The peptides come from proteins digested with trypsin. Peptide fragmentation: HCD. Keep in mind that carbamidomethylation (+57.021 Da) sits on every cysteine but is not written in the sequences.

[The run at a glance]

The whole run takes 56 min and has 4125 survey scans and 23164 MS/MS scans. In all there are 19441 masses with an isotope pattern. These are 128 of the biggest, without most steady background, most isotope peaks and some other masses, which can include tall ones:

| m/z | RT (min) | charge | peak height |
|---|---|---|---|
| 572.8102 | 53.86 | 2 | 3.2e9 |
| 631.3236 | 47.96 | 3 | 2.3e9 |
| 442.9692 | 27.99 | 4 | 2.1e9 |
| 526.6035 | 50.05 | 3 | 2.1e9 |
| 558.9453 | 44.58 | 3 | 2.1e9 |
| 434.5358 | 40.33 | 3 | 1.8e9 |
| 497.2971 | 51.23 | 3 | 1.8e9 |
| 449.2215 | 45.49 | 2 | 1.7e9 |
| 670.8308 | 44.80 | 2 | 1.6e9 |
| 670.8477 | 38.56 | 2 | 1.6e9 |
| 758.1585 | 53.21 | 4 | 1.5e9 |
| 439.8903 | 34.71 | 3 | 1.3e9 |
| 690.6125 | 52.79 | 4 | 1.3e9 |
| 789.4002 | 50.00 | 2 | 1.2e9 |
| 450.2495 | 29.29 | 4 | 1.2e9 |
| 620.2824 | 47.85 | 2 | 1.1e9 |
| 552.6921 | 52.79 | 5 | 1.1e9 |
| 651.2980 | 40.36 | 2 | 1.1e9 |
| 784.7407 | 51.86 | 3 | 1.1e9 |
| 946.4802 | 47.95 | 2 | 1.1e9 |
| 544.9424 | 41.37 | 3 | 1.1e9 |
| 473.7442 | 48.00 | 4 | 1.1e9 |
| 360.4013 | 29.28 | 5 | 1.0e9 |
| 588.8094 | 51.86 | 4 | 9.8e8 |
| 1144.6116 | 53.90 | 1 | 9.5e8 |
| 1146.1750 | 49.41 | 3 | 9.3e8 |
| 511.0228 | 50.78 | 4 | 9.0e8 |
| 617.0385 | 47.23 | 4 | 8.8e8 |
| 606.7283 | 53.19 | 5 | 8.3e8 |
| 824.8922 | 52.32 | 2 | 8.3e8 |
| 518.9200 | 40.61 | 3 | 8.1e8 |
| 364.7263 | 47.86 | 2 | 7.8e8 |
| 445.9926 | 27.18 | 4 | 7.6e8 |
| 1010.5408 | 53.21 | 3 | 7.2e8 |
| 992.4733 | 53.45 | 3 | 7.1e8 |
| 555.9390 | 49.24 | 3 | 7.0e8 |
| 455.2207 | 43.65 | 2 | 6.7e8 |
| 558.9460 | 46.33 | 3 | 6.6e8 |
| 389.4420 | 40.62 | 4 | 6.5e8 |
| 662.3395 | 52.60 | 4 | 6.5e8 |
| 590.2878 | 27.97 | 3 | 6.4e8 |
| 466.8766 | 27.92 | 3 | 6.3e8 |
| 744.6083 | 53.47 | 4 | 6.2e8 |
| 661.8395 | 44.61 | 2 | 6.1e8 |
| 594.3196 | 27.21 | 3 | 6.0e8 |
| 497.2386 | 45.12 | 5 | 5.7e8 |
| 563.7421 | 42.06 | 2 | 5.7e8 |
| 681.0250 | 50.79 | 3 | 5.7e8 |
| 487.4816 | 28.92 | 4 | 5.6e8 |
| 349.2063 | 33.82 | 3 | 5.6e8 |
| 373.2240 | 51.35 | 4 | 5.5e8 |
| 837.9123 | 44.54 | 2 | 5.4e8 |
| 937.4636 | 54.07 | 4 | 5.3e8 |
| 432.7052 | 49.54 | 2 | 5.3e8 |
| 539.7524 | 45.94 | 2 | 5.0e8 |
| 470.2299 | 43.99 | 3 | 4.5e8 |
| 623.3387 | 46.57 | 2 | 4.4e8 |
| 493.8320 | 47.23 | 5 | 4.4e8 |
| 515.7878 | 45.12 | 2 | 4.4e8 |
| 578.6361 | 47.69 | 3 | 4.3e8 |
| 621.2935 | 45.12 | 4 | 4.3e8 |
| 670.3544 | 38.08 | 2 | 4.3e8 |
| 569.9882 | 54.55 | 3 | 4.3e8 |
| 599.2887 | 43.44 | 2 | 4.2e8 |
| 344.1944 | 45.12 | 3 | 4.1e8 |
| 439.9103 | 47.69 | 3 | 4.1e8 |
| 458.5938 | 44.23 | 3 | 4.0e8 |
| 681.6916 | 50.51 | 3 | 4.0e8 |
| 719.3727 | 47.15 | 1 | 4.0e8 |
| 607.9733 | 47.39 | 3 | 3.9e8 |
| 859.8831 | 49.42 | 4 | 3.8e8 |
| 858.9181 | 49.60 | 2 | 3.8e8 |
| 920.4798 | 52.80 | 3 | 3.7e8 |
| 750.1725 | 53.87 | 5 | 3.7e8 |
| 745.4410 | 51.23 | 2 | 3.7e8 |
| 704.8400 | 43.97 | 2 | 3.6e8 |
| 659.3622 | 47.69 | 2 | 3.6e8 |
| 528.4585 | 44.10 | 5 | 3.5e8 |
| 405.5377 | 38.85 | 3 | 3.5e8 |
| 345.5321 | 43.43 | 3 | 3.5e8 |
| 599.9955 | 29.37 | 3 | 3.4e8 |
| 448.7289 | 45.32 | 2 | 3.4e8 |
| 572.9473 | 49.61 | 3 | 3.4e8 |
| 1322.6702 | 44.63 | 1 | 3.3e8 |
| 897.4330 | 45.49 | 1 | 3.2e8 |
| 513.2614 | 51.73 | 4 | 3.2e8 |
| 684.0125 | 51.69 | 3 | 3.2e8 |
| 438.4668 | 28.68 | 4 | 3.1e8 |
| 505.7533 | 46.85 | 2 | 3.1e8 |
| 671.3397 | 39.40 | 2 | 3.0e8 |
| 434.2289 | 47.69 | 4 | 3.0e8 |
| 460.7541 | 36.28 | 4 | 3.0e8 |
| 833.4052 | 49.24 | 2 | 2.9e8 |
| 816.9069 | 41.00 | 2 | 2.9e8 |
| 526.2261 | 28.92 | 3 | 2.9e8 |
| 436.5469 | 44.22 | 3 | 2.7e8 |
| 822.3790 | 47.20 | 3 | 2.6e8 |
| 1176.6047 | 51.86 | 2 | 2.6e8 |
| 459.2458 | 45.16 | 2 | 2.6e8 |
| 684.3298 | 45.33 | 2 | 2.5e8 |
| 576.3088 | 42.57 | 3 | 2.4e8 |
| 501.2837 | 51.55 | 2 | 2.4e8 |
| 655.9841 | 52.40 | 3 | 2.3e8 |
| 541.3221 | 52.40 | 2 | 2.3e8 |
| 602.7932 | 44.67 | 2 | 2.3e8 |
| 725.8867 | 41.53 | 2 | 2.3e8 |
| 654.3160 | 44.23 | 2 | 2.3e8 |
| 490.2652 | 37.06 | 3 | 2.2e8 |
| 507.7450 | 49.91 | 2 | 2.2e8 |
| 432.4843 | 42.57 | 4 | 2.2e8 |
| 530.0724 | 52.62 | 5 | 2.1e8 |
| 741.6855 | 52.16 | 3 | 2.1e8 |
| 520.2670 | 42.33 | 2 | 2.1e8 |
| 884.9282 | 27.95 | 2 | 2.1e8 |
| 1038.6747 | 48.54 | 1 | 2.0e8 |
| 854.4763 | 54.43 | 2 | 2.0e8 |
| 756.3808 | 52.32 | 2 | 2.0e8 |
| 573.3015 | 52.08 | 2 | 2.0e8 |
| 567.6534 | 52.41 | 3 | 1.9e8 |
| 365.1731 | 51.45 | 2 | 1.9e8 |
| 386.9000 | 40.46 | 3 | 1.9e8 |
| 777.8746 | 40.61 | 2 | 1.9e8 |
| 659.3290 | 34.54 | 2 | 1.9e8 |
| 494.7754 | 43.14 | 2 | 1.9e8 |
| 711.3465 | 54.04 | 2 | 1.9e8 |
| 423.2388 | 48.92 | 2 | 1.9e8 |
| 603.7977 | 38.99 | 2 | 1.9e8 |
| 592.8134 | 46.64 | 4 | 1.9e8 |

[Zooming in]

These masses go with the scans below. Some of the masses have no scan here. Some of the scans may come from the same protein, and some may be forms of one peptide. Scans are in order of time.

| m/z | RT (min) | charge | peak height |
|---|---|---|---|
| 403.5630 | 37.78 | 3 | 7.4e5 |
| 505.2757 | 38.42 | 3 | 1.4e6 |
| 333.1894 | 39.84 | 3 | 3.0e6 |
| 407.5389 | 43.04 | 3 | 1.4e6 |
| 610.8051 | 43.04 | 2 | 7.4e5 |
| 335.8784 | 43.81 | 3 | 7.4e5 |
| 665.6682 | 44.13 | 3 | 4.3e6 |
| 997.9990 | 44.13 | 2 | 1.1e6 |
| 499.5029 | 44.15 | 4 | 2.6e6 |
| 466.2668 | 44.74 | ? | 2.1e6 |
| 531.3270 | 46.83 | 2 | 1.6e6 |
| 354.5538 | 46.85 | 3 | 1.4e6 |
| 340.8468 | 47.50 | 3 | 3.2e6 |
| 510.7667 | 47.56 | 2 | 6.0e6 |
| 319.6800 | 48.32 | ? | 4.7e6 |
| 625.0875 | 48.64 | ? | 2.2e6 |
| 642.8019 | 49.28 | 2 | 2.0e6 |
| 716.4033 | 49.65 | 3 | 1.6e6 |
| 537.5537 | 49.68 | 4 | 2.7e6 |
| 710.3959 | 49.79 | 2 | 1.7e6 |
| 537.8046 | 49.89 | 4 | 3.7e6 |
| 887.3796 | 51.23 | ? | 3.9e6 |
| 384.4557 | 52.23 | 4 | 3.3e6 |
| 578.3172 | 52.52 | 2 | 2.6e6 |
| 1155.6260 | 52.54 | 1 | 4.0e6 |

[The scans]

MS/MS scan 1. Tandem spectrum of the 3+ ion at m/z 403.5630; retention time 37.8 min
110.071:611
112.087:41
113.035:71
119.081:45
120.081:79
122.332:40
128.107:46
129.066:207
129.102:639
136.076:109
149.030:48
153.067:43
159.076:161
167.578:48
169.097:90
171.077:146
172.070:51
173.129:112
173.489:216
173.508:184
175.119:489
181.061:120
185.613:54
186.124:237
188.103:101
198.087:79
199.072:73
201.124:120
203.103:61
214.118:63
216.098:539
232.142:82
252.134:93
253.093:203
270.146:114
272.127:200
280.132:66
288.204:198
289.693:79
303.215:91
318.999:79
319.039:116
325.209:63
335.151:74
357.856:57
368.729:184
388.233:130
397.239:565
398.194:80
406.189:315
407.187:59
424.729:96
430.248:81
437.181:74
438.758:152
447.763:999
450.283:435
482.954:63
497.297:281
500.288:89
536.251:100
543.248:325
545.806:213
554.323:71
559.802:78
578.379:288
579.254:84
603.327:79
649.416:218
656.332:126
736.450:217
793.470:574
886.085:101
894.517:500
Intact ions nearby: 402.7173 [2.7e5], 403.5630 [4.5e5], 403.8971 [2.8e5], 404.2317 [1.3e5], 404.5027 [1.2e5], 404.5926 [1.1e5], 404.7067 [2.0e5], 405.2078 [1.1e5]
Call: TNVTGSAKFKR, 99%
Annotated peaks: 175.119 is y1+, 303.215 is y2+, 450.283 is y3+, 578.379 is y4+, 289.693 is y4++, 649.416 is y5+, 325.209 is y5++, 736.450 is y6+, 368.729 is y6++, 793.470 is y7+, 397.239 is y7++, 894.517 is y8+, 447.763 is y8++, 497.297 is y9++, 554.323 is y10++, 216.098 is b2+, 388.233 is y7-H2O++, 438.758 is y8-H2O++, 545.806 is y10-NH3++, 198.087 is b2-H2O+, 199.072 is b2-NH3+, 188.103 is a2+, 159.076 is TG internal, 173.129 is VT-CO internal, 186.124 is NV-CO internal, 201.124 is VT internal, 214.118 is NV internal, 112.087 is imm. R-NH3, 120.081 is imm. F

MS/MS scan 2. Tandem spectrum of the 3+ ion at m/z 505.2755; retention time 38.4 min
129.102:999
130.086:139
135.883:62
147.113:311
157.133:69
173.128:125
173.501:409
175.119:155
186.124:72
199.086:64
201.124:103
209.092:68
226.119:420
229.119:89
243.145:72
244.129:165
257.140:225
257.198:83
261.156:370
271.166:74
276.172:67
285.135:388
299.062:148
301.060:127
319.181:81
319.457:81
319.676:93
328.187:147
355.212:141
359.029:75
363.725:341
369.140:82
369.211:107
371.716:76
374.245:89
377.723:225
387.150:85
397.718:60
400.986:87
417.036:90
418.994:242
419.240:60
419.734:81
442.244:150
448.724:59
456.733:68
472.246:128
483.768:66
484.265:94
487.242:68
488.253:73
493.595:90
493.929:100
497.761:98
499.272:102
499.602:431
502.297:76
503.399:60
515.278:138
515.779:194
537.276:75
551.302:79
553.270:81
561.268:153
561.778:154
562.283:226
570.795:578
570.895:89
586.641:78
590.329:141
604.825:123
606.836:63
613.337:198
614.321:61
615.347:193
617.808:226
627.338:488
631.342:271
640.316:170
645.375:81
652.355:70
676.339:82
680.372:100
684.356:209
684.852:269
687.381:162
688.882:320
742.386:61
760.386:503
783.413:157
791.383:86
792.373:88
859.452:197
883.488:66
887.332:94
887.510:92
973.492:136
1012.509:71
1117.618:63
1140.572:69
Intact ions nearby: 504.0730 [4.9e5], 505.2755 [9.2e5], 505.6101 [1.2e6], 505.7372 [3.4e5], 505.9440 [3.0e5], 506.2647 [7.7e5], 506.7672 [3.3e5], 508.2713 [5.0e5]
Call: HFKKNVEEQLNK, 99%
Annotated peaks: 147.113 is y1+, 261.156 is y2+, 374.245 is y3+, 502.297 is y4+, 631.342 is y5+, 760.386 is y6+, 859.452 is y7+, 973.492 is y8+, 551.302 is y9++, 615.347 is y10++, 688.882 is y11++, 285.135 is b2+, 271.166 is b4++, 328.187 is b5++, 377.723 is b6++, 883.488 is b7+, 442.244 is b7++, 1012.509 is b8+, 1140.572 is b9+, 570.795 is b9++, 627.338 is b10++, 684.356 is b11++, 129.102 is y1-H2O+, 130.086 is y1-NH3+, 243.145 is y2-H2O+, 244.129 is y2-NH3+, 613.337 is y5-H2O+, 614.321 is y5-NH3+, 606.836 is y10-NH3++, 680.372 is y11-NH3++, 319.181 is b5-H2O++, 319.676 is b5-NH3++, 369.211 is b6-NH3++, 497.761 is b8-H2O++, 562.283 is b9-NH3++, 257.140 is a2+, 499.272 is parent-H2O+++, 499.602 is parent-NH3+++, 201.124 is VE-CO internal, 229.119 is VE internal, 257.198 is KK internal, 276.172 is FK internal, 369.140 is EEQ-H2O internal, 387.150 is EEQ internal, 684.852 is b11++ iso1

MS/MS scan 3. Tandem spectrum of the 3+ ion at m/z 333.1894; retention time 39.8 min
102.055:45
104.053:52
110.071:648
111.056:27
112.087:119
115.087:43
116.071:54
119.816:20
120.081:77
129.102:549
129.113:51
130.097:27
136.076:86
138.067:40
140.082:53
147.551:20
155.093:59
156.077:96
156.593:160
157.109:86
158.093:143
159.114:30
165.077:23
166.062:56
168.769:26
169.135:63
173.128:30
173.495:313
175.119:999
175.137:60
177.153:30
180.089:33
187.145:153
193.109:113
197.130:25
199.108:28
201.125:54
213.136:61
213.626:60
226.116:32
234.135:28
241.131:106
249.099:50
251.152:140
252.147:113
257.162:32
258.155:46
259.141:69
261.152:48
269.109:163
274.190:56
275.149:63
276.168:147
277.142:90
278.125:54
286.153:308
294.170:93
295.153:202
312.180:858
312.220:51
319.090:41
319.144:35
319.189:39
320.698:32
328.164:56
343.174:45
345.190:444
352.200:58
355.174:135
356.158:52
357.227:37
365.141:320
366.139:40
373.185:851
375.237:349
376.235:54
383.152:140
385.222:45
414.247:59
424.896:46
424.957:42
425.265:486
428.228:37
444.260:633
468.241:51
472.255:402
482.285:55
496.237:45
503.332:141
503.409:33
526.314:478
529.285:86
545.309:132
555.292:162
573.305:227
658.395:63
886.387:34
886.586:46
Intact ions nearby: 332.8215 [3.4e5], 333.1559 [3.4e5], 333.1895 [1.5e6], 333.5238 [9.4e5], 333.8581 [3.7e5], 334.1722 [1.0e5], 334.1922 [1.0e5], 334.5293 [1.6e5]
Call: RESVTIHR, 99%
Annotated peaks: 175.119 is y1+, 312.180 is y2+, 156.593 is y2++, 425.265 is y3+, 213.136 is y3++, 526.314 is y4+, 286.153 is b2+, 373.185 is b3+, 472.255 is b4+, 573.305 is b5+, 157.109 is y1-H2O+, 158.093 is y1-NH3+, 294.170 is y2-H2O+, 295.153 is y2-NH3+, 355.174 is b3-H2O+, 356.158 is b3-NH3+, 555.292 is b5-H2O+, 129.113 is a1+, 258.155 is a2+, 345.190 is a3+, 444.260 is a4+, 545.309 is a5+, 173.128 is VT-CO internal, 201.125 is VT internal, 251.152 is IH internal, 352.200 is TIH internal, 102.055 is imm. E, 110.071 is imm. H, 112.087 is imm. R-NH3

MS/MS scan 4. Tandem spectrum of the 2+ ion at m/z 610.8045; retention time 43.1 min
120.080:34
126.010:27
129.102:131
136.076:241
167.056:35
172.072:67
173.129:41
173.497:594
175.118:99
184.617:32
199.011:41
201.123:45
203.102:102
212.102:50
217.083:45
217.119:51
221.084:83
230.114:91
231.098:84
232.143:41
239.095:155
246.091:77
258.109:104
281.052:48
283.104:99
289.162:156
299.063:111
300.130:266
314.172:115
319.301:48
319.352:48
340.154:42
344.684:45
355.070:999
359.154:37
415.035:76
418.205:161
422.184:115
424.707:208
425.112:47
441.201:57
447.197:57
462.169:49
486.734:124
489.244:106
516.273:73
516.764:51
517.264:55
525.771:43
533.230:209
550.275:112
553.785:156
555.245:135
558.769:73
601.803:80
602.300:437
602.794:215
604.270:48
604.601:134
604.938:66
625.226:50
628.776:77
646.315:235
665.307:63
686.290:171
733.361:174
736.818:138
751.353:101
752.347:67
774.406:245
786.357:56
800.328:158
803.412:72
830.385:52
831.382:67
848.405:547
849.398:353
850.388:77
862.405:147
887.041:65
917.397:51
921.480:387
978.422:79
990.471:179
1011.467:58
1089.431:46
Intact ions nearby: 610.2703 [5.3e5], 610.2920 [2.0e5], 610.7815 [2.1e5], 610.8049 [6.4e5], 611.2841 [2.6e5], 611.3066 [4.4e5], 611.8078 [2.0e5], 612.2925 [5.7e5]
Call: NGQFKLDENR, 99%
Annotated peaks: 175.118 is y1+, 289.162 is y2+, 418.205 is y3+, 533.230 is y4+, 646.315 is y5+, 774.406 is y6+, 921.480 is y7+, 553.785 is y9++, 172.072 is b2+, 300.130 is b3+, 447.197 is b4+, 803.412 is b7+, 516.273 is y8-H2O++, 516.764 is y8-NH3++, 283.104 is b3-NH3+, 601.803 is parent-H2O++, 120.080 is imm. F, 517.264 is y8-NH3++ iso1

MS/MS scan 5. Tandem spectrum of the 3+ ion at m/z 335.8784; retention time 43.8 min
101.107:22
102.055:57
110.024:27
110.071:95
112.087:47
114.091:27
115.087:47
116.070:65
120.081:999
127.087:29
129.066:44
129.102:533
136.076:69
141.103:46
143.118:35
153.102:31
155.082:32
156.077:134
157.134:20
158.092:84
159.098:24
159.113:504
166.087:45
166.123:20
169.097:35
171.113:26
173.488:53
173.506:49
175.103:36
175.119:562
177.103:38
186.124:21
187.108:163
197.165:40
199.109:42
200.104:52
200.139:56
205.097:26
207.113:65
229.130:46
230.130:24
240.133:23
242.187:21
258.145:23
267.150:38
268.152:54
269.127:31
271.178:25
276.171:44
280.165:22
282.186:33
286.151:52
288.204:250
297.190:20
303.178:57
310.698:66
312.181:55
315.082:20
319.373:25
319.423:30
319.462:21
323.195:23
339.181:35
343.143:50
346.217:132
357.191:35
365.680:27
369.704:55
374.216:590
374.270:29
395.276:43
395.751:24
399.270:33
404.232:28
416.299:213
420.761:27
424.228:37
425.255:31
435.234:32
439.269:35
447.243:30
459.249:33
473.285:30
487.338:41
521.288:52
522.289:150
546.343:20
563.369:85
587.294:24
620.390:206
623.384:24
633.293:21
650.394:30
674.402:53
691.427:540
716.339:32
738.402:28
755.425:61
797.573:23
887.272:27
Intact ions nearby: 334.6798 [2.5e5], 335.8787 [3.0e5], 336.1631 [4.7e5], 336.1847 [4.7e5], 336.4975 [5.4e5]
Call: KSVAGFKIR, 99%
Annotated peaks: 175.119 is y1+, 288.204 is y2+, 416.299 is y3+, 563.369 is y4+, 282.186 is y4++, 620.390 is y5+, 310.698 is y5++, 691.427 is y6+, 346.217 is y6++, 395.751 is y7++, 439.269 is y8++, 158.092 is y1-NH3+, 271.178 is y2-NH3+, 399.270 is y3-NH3+, 200.139 is y3-NH3++, 546.343 is y4-NH3+, 674.402 is y6-NH3+, 199.109 is b2-NH3+, 297.190 is b3-H2O+, 425.255 is b5-H2O+, 101.107 is a1+, 129.066 is AG internal, 143.118 is VA-CO internal, 159.113 is SV-CO internal, 169.097 is SV-H2O internal, 171.113 is VA internal, 177.103 is GF-CO internal, 187.108 is SV internal, 205.097 is GF internal, 240.133 is SVA-H2O internal, 242.187 is KI internal, 258.145 is SVA internal, 276.171 is FK internal, 404.232 is AGFK internal, 112.087 is imm. R-NH3, 120.081 is imm. F

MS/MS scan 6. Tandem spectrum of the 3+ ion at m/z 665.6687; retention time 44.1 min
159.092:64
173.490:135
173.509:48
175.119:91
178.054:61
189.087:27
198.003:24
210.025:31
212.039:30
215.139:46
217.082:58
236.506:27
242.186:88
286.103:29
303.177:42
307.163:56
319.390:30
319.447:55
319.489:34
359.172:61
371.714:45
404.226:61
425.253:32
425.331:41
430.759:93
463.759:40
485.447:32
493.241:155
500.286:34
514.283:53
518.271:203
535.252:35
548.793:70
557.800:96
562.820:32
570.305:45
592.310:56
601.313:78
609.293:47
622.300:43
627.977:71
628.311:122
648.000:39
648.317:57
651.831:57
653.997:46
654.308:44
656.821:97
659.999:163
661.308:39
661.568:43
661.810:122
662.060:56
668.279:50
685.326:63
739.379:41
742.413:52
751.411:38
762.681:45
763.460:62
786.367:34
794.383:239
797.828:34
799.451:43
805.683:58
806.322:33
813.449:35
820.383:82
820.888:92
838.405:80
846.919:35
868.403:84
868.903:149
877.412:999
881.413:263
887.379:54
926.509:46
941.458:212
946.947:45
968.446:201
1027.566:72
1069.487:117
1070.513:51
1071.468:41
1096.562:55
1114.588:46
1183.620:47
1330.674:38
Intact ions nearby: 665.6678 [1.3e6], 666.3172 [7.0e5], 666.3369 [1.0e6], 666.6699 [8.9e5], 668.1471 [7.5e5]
Call: LKNARLDDTSSEFNTQR, 99%
Annotated peaks: 175.119 is y1+, 303.177 is y2+, 404.226 is y3+, 518.271 is y4+, 794.383 is y6+, 881.413 is y7+, 968.446 is y8+, 1069.487 is y9+, 535.252 is y9++, 820.383 is y14++, 877.412 is y15++, 941.458 is y16++, 627.977 is y16+++, 242.186 is b2+, 926.509 is b8+, 463.759 is b8++, 1027.566 is b9+, 514.283 is b9++, 1114.588 is b10+, 557.800 is b10++, 601.313 is b11++, 1330.674 is b12+, 739.379 is b13++, 846.919 is b15++, 648.317 is y5-NH3+, 868.403 is y15-H2O++, 868.903 is y15-NH3++, 1096.562 is b10-H2O+, 548.793 is b10-H2O++, 1183.620 is b11-H2O+, 592.310 is b11-H2O++, 656.821 is b12-H2O++, 838.405 is b15-NH3++, 659.999 is parent-NH3+++, 189.087 is TS internal, 217.082 is DT internal, 628.311 is y16+++ iso1, 820.888 is y14++ iso1

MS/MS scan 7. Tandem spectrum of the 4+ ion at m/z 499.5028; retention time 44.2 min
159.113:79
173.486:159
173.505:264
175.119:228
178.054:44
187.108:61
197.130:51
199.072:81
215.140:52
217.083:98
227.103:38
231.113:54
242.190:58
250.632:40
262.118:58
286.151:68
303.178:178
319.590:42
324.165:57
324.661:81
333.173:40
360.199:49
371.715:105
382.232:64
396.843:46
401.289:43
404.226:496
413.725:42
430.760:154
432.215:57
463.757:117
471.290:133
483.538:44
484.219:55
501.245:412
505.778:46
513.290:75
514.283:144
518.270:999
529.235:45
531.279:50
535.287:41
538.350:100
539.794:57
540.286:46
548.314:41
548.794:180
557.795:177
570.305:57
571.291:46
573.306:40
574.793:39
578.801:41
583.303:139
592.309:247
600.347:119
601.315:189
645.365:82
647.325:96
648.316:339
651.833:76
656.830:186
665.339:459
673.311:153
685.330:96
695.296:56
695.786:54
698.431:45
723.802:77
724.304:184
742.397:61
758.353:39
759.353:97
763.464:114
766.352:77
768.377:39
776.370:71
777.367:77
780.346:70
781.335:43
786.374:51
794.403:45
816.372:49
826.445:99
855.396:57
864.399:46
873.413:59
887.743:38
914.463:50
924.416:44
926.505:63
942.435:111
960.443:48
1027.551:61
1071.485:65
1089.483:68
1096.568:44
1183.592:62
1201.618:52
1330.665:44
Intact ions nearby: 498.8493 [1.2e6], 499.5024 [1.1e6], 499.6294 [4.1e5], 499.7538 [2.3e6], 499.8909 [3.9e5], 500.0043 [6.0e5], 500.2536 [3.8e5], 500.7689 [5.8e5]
Same neutral mass as scan 6, in a different charge state and at about the same time. The peaks in common include that scan's b9++, b10++, b11++, b12+, y1+, y2+, y3+ and y4+.
Call: LKNARLDDTSSEFNTQR, 99%
Annotated peaks: 175.119 is y1+, 303.178 is y2+, 404.226 is y3+, 518.270 is y4+, 665.339 is y5+, 333.173 is y5++, 242.190 is b2+, 926.505 is b8+, 463.757 is b8++, 1027.551 is b9+, 514.283 is b9++, 557.795 is b10++, 1201.618 is b11+, 601.315 is b11++, 1330.665 is b12+, 286.151 is y2-NH3+, 501.245 is y4-NH3+, 250.632 is y4-H2O++, 647.325 is y5-H2O+, 648.316 is y5-NH3+, 324.165 is y5-H2O++, 324.661 is y5-NH3++, 776.370 is y6-H2O+, 1096.568 is b10-H2O+, 548.794 is b10-H2O++, 592.309 is b11-H2O++, 656.830 is b12-H2O++, 199.072 is DT-H2O internal, 217.083 is DT internal, 262.118 is FN internal

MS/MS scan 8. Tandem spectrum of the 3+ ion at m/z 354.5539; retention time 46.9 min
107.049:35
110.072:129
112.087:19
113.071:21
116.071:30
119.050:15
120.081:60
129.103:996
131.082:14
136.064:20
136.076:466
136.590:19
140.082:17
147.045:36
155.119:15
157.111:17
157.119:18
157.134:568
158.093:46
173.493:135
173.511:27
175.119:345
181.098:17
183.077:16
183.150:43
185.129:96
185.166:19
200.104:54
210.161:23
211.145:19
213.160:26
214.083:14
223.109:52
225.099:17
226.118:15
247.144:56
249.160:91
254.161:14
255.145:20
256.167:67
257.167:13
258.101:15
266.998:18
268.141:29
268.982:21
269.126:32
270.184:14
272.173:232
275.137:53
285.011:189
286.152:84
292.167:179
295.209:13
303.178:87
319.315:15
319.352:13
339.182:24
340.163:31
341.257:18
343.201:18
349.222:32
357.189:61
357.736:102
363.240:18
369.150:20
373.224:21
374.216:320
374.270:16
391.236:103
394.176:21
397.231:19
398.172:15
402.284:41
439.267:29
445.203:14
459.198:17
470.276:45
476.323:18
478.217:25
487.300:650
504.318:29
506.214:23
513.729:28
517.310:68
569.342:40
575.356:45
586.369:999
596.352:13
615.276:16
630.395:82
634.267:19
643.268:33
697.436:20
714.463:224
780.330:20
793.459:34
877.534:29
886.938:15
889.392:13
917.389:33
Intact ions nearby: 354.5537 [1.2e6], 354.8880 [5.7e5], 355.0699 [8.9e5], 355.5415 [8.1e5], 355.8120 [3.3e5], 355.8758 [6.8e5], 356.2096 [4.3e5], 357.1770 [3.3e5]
Call: ALYKVLAQR, 99%
Annotated peaks: 175.119 is y1+, 303.178 is y2+, 374.216 is y3+, 487.300 is y4+, 586.369 is y5+, 714.463 is y6+, 357.736 is y6++, 877.534 is y7+, 439.267 is y7++, 185.129 is b2+, 575.356 is b5+, 158.093 is y1-NH3+, 286.152 is y2-NH3+, 357.189 is y3-NH3+, 470.276 is y4-NH3+, 569.342 is y5-NH3+, 697.436 is y6-NH3+, 349.222 is y6-NH3++, 157.134 is a2+, 185.166 is VL-CO internal, 200.104 is AQ internal, 213.160 is VL internal, 292.167 is YK internal, 341.257 is KVL internal, 391.236 is YKV internal, 504.318 is LYKV internal, 112.087 is imm. R-NH3, 136.076 is imm. Y

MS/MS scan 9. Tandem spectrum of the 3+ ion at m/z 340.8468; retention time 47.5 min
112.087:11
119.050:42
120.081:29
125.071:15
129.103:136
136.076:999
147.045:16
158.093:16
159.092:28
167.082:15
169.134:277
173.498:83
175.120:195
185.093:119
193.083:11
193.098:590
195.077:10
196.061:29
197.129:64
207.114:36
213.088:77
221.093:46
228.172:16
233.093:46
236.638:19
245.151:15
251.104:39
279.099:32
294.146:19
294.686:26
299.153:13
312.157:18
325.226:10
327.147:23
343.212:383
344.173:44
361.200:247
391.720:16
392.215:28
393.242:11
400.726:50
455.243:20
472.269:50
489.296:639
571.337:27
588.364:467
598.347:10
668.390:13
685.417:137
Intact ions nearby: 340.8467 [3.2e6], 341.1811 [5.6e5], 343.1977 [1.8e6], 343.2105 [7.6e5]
Call: GYDPVKWR, 99%
Annotated peaks: 175.120 is y1+, 361.200 is y2+, 489.296 is y3+, 245.151 is y3++, 588.364 is y4+, 294.686 is y4++, 685.417 is y5+, 343.212 is y5++, 400.726 is y6++, 221.093 is b2+, 158.093 is y1-NH3+, 344.173 is y2-NH3+, 472.269 is y3-NH3+, 236.638 is y3-NH3++, 571.337 is y4-NH3+, 668.390 is y5-NH3+, 391.720 is y6-H2O++, 392.215 is y6-NH3++, 193.098 is a2+, 169.134 is PV-CO internal, 185.093 is DP-CO internal, 197.129 is PV internal, 213.088 is DP internal, 228.172 is VK internal, 251.104 is YD-CO internal, 279.099 is YD internal, 312.157 is DPV internal, 325.226 is PVK internal, 112.087 is imm. R-NH3, 136.076 is imm. Y, 159.092 is imm. W

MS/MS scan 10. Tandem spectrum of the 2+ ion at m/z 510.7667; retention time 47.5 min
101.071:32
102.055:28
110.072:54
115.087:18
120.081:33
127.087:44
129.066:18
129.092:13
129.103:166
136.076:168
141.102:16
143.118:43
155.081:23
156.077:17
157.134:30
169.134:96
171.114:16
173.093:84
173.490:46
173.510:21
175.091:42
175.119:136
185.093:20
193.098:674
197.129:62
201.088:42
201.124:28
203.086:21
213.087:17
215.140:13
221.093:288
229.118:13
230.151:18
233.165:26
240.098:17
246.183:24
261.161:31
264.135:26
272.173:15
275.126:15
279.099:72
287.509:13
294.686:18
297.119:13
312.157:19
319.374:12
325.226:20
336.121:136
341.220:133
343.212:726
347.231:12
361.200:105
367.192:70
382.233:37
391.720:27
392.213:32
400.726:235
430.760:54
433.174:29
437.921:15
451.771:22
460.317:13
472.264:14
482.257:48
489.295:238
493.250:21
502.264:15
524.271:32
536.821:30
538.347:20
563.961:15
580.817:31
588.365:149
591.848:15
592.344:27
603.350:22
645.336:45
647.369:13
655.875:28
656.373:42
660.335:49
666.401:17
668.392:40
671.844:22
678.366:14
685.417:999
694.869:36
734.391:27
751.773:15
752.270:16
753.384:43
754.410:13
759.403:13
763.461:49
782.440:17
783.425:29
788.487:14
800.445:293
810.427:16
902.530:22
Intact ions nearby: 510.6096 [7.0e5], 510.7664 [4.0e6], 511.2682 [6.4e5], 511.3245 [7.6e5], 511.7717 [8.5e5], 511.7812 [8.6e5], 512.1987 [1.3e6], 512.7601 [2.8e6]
The same neutral mass as scan 9, at another charge and at about the same time. The peaks in common include that scan's y1+, y2+, y3+, y4+, y4++, y5+, y5++ and y6++.
Call: GYDPVKWR, 99%
Annotated peaks: 175.119 is y1+, 361.200 is y2+, 489.295 is y3+, 588.365 is y4+, 294.686 is y4++, 685.417 is y5+, 343.212 is y5++, 800.445 is y6+, 400.726 is y6++, 482.257 is y7++, 221.093 is b2+, 336.121 is b3+, 433.174 is b4+, 660.335 is b6+, 472.264 is y3-NH3+, 668.392 is y5-NH3+, 782.440 is y6-H2O+, 783.425 is y6-NH3+, 391.720 is y6-H2O++, 392.213 is y6-NH3++, 193.098 is a2+, 169.134 is PV-CO internal, 185.093 is DP-CO internal, 197.129 is PV internal, 213.087 is DP internal, 279.099 is YD internal, 312.157 is DPV internal, 325.226 is PVK internal, 136.076 is imm. Y

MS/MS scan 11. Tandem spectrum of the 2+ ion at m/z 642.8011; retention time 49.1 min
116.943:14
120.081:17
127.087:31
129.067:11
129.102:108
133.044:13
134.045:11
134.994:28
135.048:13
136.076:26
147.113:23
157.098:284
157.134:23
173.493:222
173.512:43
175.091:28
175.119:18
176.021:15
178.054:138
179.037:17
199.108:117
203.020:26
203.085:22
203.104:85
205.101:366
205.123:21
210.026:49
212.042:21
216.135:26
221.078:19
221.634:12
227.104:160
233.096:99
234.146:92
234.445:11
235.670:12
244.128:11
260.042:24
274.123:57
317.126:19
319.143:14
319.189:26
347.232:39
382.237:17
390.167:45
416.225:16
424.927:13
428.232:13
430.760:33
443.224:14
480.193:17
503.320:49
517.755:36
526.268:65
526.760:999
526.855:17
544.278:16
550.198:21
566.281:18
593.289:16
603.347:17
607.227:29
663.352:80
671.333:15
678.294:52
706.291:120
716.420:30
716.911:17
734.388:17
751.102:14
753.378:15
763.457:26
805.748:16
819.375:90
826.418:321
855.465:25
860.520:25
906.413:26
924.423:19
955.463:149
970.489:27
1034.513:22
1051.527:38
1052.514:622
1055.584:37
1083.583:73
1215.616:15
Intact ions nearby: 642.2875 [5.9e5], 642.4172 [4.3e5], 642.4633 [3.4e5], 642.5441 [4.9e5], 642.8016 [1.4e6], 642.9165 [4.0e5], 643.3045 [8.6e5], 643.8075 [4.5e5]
Call: TMPEYCGVISK, 98%
Annotated peaks: 147.113 is y1+, 234.146 is y2+, 347.232 is y3+, 503.320 is y5+, 663.352 is y6+, 826.418 is y7+, 955.463 is y8+, 1052.514 is y9+, 526.760 is y9++, 233.096 is b2+, 129.102 is y1-H2O+, 216.135 is y2-H2O+, 1034.513 is y9-H2O+, 517.755 is y9-H2O++, 205.101 is a2+, 157.098 is GV internal, 199.108 is PE-CO internal, 227.104 is PE internal, 390.167 is PEY internal, 480.193 is YCGV internal, 550.198 is PEYC internal, 706.291 is PEYCGV internal, 133.044 is imm. C(cam), 136.076 is imm. Y

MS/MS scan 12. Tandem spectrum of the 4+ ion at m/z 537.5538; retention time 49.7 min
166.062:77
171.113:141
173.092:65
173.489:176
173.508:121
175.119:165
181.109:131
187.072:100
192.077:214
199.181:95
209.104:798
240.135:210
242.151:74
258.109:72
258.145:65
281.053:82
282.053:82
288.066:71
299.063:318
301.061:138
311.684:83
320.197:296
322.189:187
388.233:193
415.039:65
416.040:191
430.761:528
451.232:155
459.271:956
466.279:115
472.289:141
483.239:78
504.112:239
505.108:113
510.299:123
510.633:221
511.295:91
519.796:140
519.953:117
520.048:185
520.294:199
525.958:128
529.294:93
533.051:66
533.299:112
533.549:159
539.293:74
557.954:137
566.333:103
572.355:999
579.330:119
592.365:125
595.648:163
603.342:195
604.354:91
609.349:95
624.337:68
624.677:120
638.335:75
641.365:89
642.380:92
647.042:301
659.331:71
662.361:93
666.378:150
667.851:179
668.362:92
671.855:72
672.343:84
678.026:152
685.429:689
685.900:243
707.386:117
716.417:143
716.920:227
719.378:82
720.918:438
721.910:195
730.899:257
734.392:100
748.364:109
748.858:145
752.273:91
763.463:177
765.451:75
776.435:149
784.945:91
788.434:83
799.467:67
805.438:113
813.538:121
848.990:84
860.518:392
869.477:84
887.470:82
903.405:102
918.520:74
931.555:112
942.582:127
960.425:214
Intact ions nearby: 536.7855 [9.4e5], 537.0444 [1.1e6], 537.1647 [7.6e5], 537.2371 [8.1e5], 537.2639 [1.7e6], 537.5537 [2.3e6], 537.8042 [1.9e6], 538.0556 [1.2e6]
Call: AHIEKQAGELQEKLIAVNR, 99%
Annotated peaks: 175.119 is y1+, 388.233 is y3+, 459.271 is y4+, 572.355 is y5+, 813.538 is y7+, 942.582 is y8+, 592.365 is y10++, 720.918 is y13++, 784.945 is y14++, 848.990 is y15++, 566.333 is y15+++, 609.349 is y16+++, 647.042 is y17+++, 519.796 is y18++++, 209.104 is b2+, 322.189 is b3+, 451.232 is b4+, 579.330 is b5+, 707.386 is b6+, 539.293 is b10++, 667.851 is b12++, 788.434 is b14++, 525.958 is b14+++, 776.435 is y14-NH3++, 659.331 is b12-NH3++, 181.109 is a2+, 533.051 is parent-H2O++++, 533.299 is parent-NH3++++, 171.113 is AV internal, 187.072 is GE internal, 240.135 is EK-H2O internal, 242.151 is LQ internal, 258.109 is QE internal, 258.145 is EK internal, 520.048 is y18++++ iso1, 520.294 is y18++++ iso2, 533.549 is parent-NH3++++ iso1

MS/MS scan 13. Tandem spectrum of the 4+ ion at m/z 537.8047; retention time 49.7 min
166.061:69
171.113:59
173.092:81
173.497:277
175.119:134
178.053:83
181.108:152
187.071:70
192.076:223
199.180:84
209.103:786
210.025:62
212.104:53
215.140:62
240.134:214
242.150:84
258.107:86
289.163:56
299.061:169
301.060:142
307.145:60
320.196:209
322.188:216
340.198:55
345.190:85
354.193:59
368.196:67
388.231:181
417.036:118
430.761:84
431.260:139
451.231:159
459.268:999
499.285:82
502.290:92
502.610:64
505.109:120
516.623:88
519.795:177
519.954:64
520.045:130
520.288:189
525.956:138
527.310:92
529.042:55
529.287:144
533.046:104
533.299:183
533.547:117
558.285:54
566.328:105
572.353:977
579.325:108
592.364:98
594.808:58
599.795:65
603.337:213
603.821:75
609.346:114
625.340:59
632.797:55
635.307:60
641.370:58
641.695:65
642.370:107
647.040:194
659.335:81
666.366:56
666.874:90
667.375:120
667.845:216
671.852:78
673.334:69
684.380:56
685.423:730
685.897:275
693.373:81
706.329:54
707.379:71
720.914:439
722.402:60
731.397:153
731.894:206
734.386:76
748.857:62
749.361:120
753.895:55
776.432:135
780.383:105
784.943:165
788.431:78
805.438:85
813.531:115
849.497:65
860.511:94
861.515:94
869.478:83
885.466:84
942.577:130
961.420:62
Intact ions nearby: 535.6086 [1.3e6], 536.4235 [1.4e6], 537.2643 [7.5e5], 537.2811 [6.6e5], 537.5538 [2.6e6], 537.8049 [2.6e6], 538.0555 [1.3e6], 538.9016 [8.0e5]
Call: AHIEKQAGELQEKLIAVNR selected as M+1, 99%
Annotated peaks: 175.119 is y1+, 289.163 is y2+, 388.231 is y3+, 459.268 is y4+, 572.353 is y5+, 813.531 is y7+, 942.577 is y8+, 592.364 is y10++, 720.914 is y13++, 784.943 is y14++, 566.328 is y15+++, 609.346 is y16+++, 647.040 is y17+++, 519.795 is y18++++, 209.103 is b2+, 322.188 is b3+, 451.231 is b4+, 579.325 is b5+, 707.379 is b6+, 354.193 is b6++, 667.845 is b12++, 731.894 is b13++, 788.431 is b14++, 525.956 is b14+++, 527.310 is y9-NH3++, 776.432 is y14-NH3++, 345.190 is b6-H2O++, 594.808 is b11-NH3++, 659.335 is b12-NH3++, 181.108 is a2+, 533.046 is parent-H2O++++, 533.299 is parent-NH3++++, 171.113 is AV internal, 187.071 is GE internal, 242.150 is LQ internal, 258.107 is QE internal, 499.285 is IEKQ internal, 520.045 is y18++++ iso1, 533.547 is parent-NH3++++ iso1

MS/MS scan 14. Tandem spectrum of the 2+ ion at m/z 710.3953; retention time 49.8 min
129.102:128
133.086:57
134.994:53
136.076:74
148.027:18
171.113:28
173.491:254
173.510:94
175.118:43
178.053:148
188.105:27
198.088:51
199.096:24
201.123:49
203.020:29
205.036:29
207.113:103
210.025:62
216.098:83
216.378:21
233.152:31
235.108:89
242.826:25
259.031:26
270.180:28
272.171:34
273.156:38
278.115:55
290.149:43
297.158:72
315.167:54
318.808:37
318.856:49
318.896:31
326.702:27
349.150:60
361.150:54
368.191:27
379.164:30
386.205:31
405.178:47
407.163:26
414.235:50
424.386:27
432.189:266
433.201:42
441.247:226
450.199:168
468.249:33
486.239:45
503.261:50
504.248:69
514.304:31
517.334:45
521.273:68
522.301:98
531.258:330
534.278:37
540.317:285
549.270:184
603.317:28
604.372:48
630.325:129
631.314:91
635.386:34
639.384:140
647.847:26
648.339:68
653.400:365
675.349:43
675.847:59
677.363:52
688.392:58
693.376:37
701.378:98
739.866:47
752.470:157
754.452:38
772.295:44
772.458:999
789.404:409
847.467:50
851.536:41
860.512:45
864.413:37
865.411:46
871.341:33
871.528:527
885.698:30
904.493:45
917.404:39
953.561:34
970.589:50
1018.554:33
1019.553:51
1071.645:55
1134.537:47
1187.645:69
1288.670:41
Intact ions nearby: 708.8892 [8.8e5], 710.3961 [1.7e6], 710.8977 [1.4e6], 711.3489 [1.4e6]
Call: AYNTVVPASGKVLT, 99%
Annotated peaks: 233.152 is y2+, 517.334 is y5+, 604.372 is y6+, 772.458 is y8+, 871.528 is y9+, 970.589 is y10+, 1071.645 is y11+, 235.108 is b2+, 349.150 is b3+, 450.199 is b4+, 549.270 is b5+, 648.339 is b6+, 1187.645 is b12+, 754.452 is y8-H2O+, 953.561 is y10-NH3+, 432.189 is b4-H2O+, 531.258 is b5-H2O+, 630.325 is b6-H2O+, 631.314 is b6-NH3+, 207.113 is a2+, 521.273 is a5+, 188.105 is NT-CO internal, 198.088 is NT-H2O internal, 201.123 is TV internal, 216.098 is NT internal, 273.156 is SGK internal, 278.115 is YN internal, 297.158 is NTV-H2O internal, 315.167 is NTV internal, 361.150 is YNT-H2O internal, 379.164 is YNT internal, 414.235 is NTVV internal, 441.247 is PASGK internal, 540.317 is PASGKV internal, 136.076 is imm. Y

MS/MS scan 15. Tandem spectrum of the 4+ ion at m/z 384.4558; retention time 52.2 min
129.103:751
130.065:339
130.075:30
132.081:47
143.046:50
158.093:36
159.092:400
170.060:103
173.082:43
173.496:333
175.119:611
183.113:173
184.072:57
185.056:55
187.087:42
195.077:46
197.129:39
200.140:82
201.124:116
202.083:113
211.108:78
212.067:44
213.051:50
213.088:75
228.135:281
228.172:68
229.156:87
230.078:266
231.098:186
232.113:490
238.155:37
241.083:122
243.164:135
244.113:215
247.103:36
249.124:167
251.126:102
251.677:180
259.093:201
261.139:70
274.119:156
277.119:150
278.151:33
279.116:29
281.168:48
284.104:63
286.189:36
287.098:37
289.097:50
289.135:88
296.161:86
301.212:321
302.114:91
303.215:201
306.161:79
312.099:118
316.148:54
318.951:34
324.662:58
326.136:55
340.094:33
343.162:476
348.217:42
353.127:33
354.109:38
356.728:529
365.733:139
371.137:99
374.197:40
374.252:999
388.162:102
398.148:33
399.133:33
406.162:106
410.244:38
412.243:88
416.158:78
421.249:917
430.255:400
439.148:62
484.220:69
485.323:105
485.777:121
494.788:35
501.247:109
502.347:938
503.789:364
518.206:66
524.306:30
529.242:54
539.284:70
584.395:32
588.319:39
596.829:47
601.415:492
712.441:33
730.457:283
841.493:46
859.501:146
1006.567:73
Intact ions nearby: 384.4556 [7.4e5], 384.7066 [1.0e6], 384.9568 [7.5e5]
Call: INDWFEEVKAKR, 99%
Annotated peaks: 175.119 is y1+, 303.215 is y2+, 374.252 is y3+, 502.347 is y4+, 251.677 is y4++, 601.415 is y5+, 301.212 is y5++, 730.457 is y6+, 365.733 is y6++, 859.501 is y7+, 430.255 is y7++, 1006.567 is y8+, 503.789 is y8++, 596.829 is y9++, 228.135 is b2+, 343.162 is b3+, 529.242 is b4+, 158.093 is y1-NH3+, 286.189 is y2-NH3+, 485.323 is y4-NH3+, 243.164 is y4-NH3++, 584.395 is y5-NH3+, 712.441 is y6-H2O+, 356.728 is y6-H2O++, 841.493 is y7-H2O+, 421.249 is y7-H2O++, 494.788 is y8-H2O++, 588.319 is y9-NH3++, 211.108 is b2-NH3+, 326.136 is b3-NH3+, 200.140 is a2+, 501.247 is a4+, 202.083 is ND-CO internal, 228.172 is VK internal, 230.078 is ND internal, 231.098 is EE-CO internal, 241.083 is EE-H2O internal, 249.124 is FE-CO internal, 259.093 is EE internal, 274.119 is DW-CO internal, 277.119 is FE internal, 302.114 is DW internal, 406.162 is FEE internal, 416.158 is NDW internal, 159.092 is imm. W

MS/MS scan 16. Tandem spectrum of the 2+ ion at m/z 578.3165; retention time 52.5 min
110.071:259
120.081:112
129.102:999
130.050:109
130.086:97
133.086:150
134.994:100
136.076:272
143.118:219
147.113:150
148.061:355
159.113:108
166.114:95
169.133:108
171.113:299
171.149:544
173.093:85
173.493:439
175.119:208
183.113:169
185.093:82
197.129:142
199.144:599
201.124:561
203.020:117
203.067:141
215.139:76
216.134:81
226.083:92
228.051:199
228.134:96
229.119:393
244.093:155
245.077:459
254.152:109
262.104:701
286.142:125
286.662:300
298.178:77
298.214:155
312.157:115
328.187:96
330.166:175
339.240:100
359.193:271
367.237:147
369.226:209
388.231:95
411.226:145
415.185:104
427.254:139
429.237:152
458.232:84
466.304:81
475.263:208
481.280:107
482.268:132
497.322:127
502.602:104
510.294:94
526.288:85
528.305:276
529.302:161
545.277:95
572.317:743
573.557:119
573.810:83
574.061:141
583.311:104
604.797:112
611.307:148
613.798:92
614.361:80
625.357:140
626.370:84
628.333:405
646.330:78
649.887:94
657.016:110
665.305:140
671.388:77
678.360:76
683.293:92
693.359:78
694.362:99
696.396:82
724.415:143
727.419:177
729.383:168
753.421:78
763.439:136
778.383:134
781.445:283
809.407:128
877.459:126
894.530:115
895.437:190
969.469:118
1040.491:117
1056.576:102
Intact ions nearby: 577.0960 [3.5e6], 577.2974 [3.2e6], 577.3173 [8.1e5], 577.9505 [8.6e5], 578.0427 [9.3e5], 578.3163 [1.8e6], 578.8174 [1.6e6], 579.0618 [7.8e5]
Call: VVVETPVGLNE, 99%
Annotated peaks: 148.061 is y1+, 262.104 is y2+, 628.333 is y6+, 729.383 is y7+, 199.144 is b2+, 298.214 is b3+, 427.254 is b4+, 528.305 is b5+, 625.357 is b6+, 724.415 is b7+, 781.445 is b8+, 894.530 is b9+, 130.050 is y1-H2O+, 244.093 is y2-H2O+, 245.077 is y2-NH3+, 415.185 is y4-NH3+, 611.307 is y6-NH3+, 510.294 is b5-H2O+, 763.439 is b8-H2O+, 171.149 is a2+, 254.152 is PVG internal, 298.178 is TPV internal, 312.157 is VET-H2O internal, 328.187 is VVE internal, 330.166 is VET internal, 367.237 is PVGL internal, 429.237 is VVET internal, 481.280 is PVGLN internal

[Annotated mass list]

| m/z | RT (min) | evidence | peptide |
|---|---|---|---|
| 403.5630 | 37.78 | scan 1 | TNVTGSAKFKR |
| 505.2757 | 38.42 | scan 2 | HFKKNVEEQLNK |
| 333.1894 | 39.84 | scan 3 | RESVTIHR |
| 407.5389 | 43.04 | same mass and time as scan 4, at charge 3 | NGQFKLDENR |
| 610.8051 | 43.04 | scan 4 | NGQFKLDENR |
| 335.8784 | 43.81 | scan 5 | KSVAGFKIR |
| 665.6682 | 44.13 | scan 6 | LKNARLDDTSSEFNTQR |
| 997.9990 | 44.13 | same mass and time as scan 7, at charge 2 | LKNARLDDTSSEFNTQR |
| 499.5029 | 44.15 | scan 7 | LKNARLDDTSSEFNTQR |
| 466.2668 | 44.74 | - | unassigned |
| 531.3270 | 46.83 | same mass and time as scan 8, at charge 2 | ALYKVLAQR |
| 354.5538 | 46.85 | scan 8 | ALYKVLAQR |
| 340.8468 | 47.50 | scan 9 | GYDPVKWR |
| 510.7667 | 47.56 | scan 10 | GYDPVKWR |
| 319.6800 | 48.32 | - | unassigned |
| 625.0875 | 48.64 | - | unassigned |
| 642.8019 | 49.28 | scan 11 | TMPEYCGVISK |
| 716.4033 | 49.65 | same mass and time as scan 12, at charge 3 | AHIEKQAGELQEKLIAVNR |
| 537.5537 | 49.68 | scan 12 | AHIEKQAGELQEKLIAVNR |
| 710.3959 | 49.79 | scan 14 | AYNTVVPASGKVLT |
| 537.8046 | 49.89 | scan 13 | AHIEKQAGELQEKLIAVNR selected as M+1 |
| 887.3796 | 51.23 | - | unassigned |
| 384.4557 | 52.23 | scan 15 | INDWFEEVKAKR |
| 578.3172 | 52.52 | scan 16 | VVVETPVGLNE |
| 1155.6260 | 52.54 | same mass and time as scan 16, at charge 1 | VVVETPVGLNE |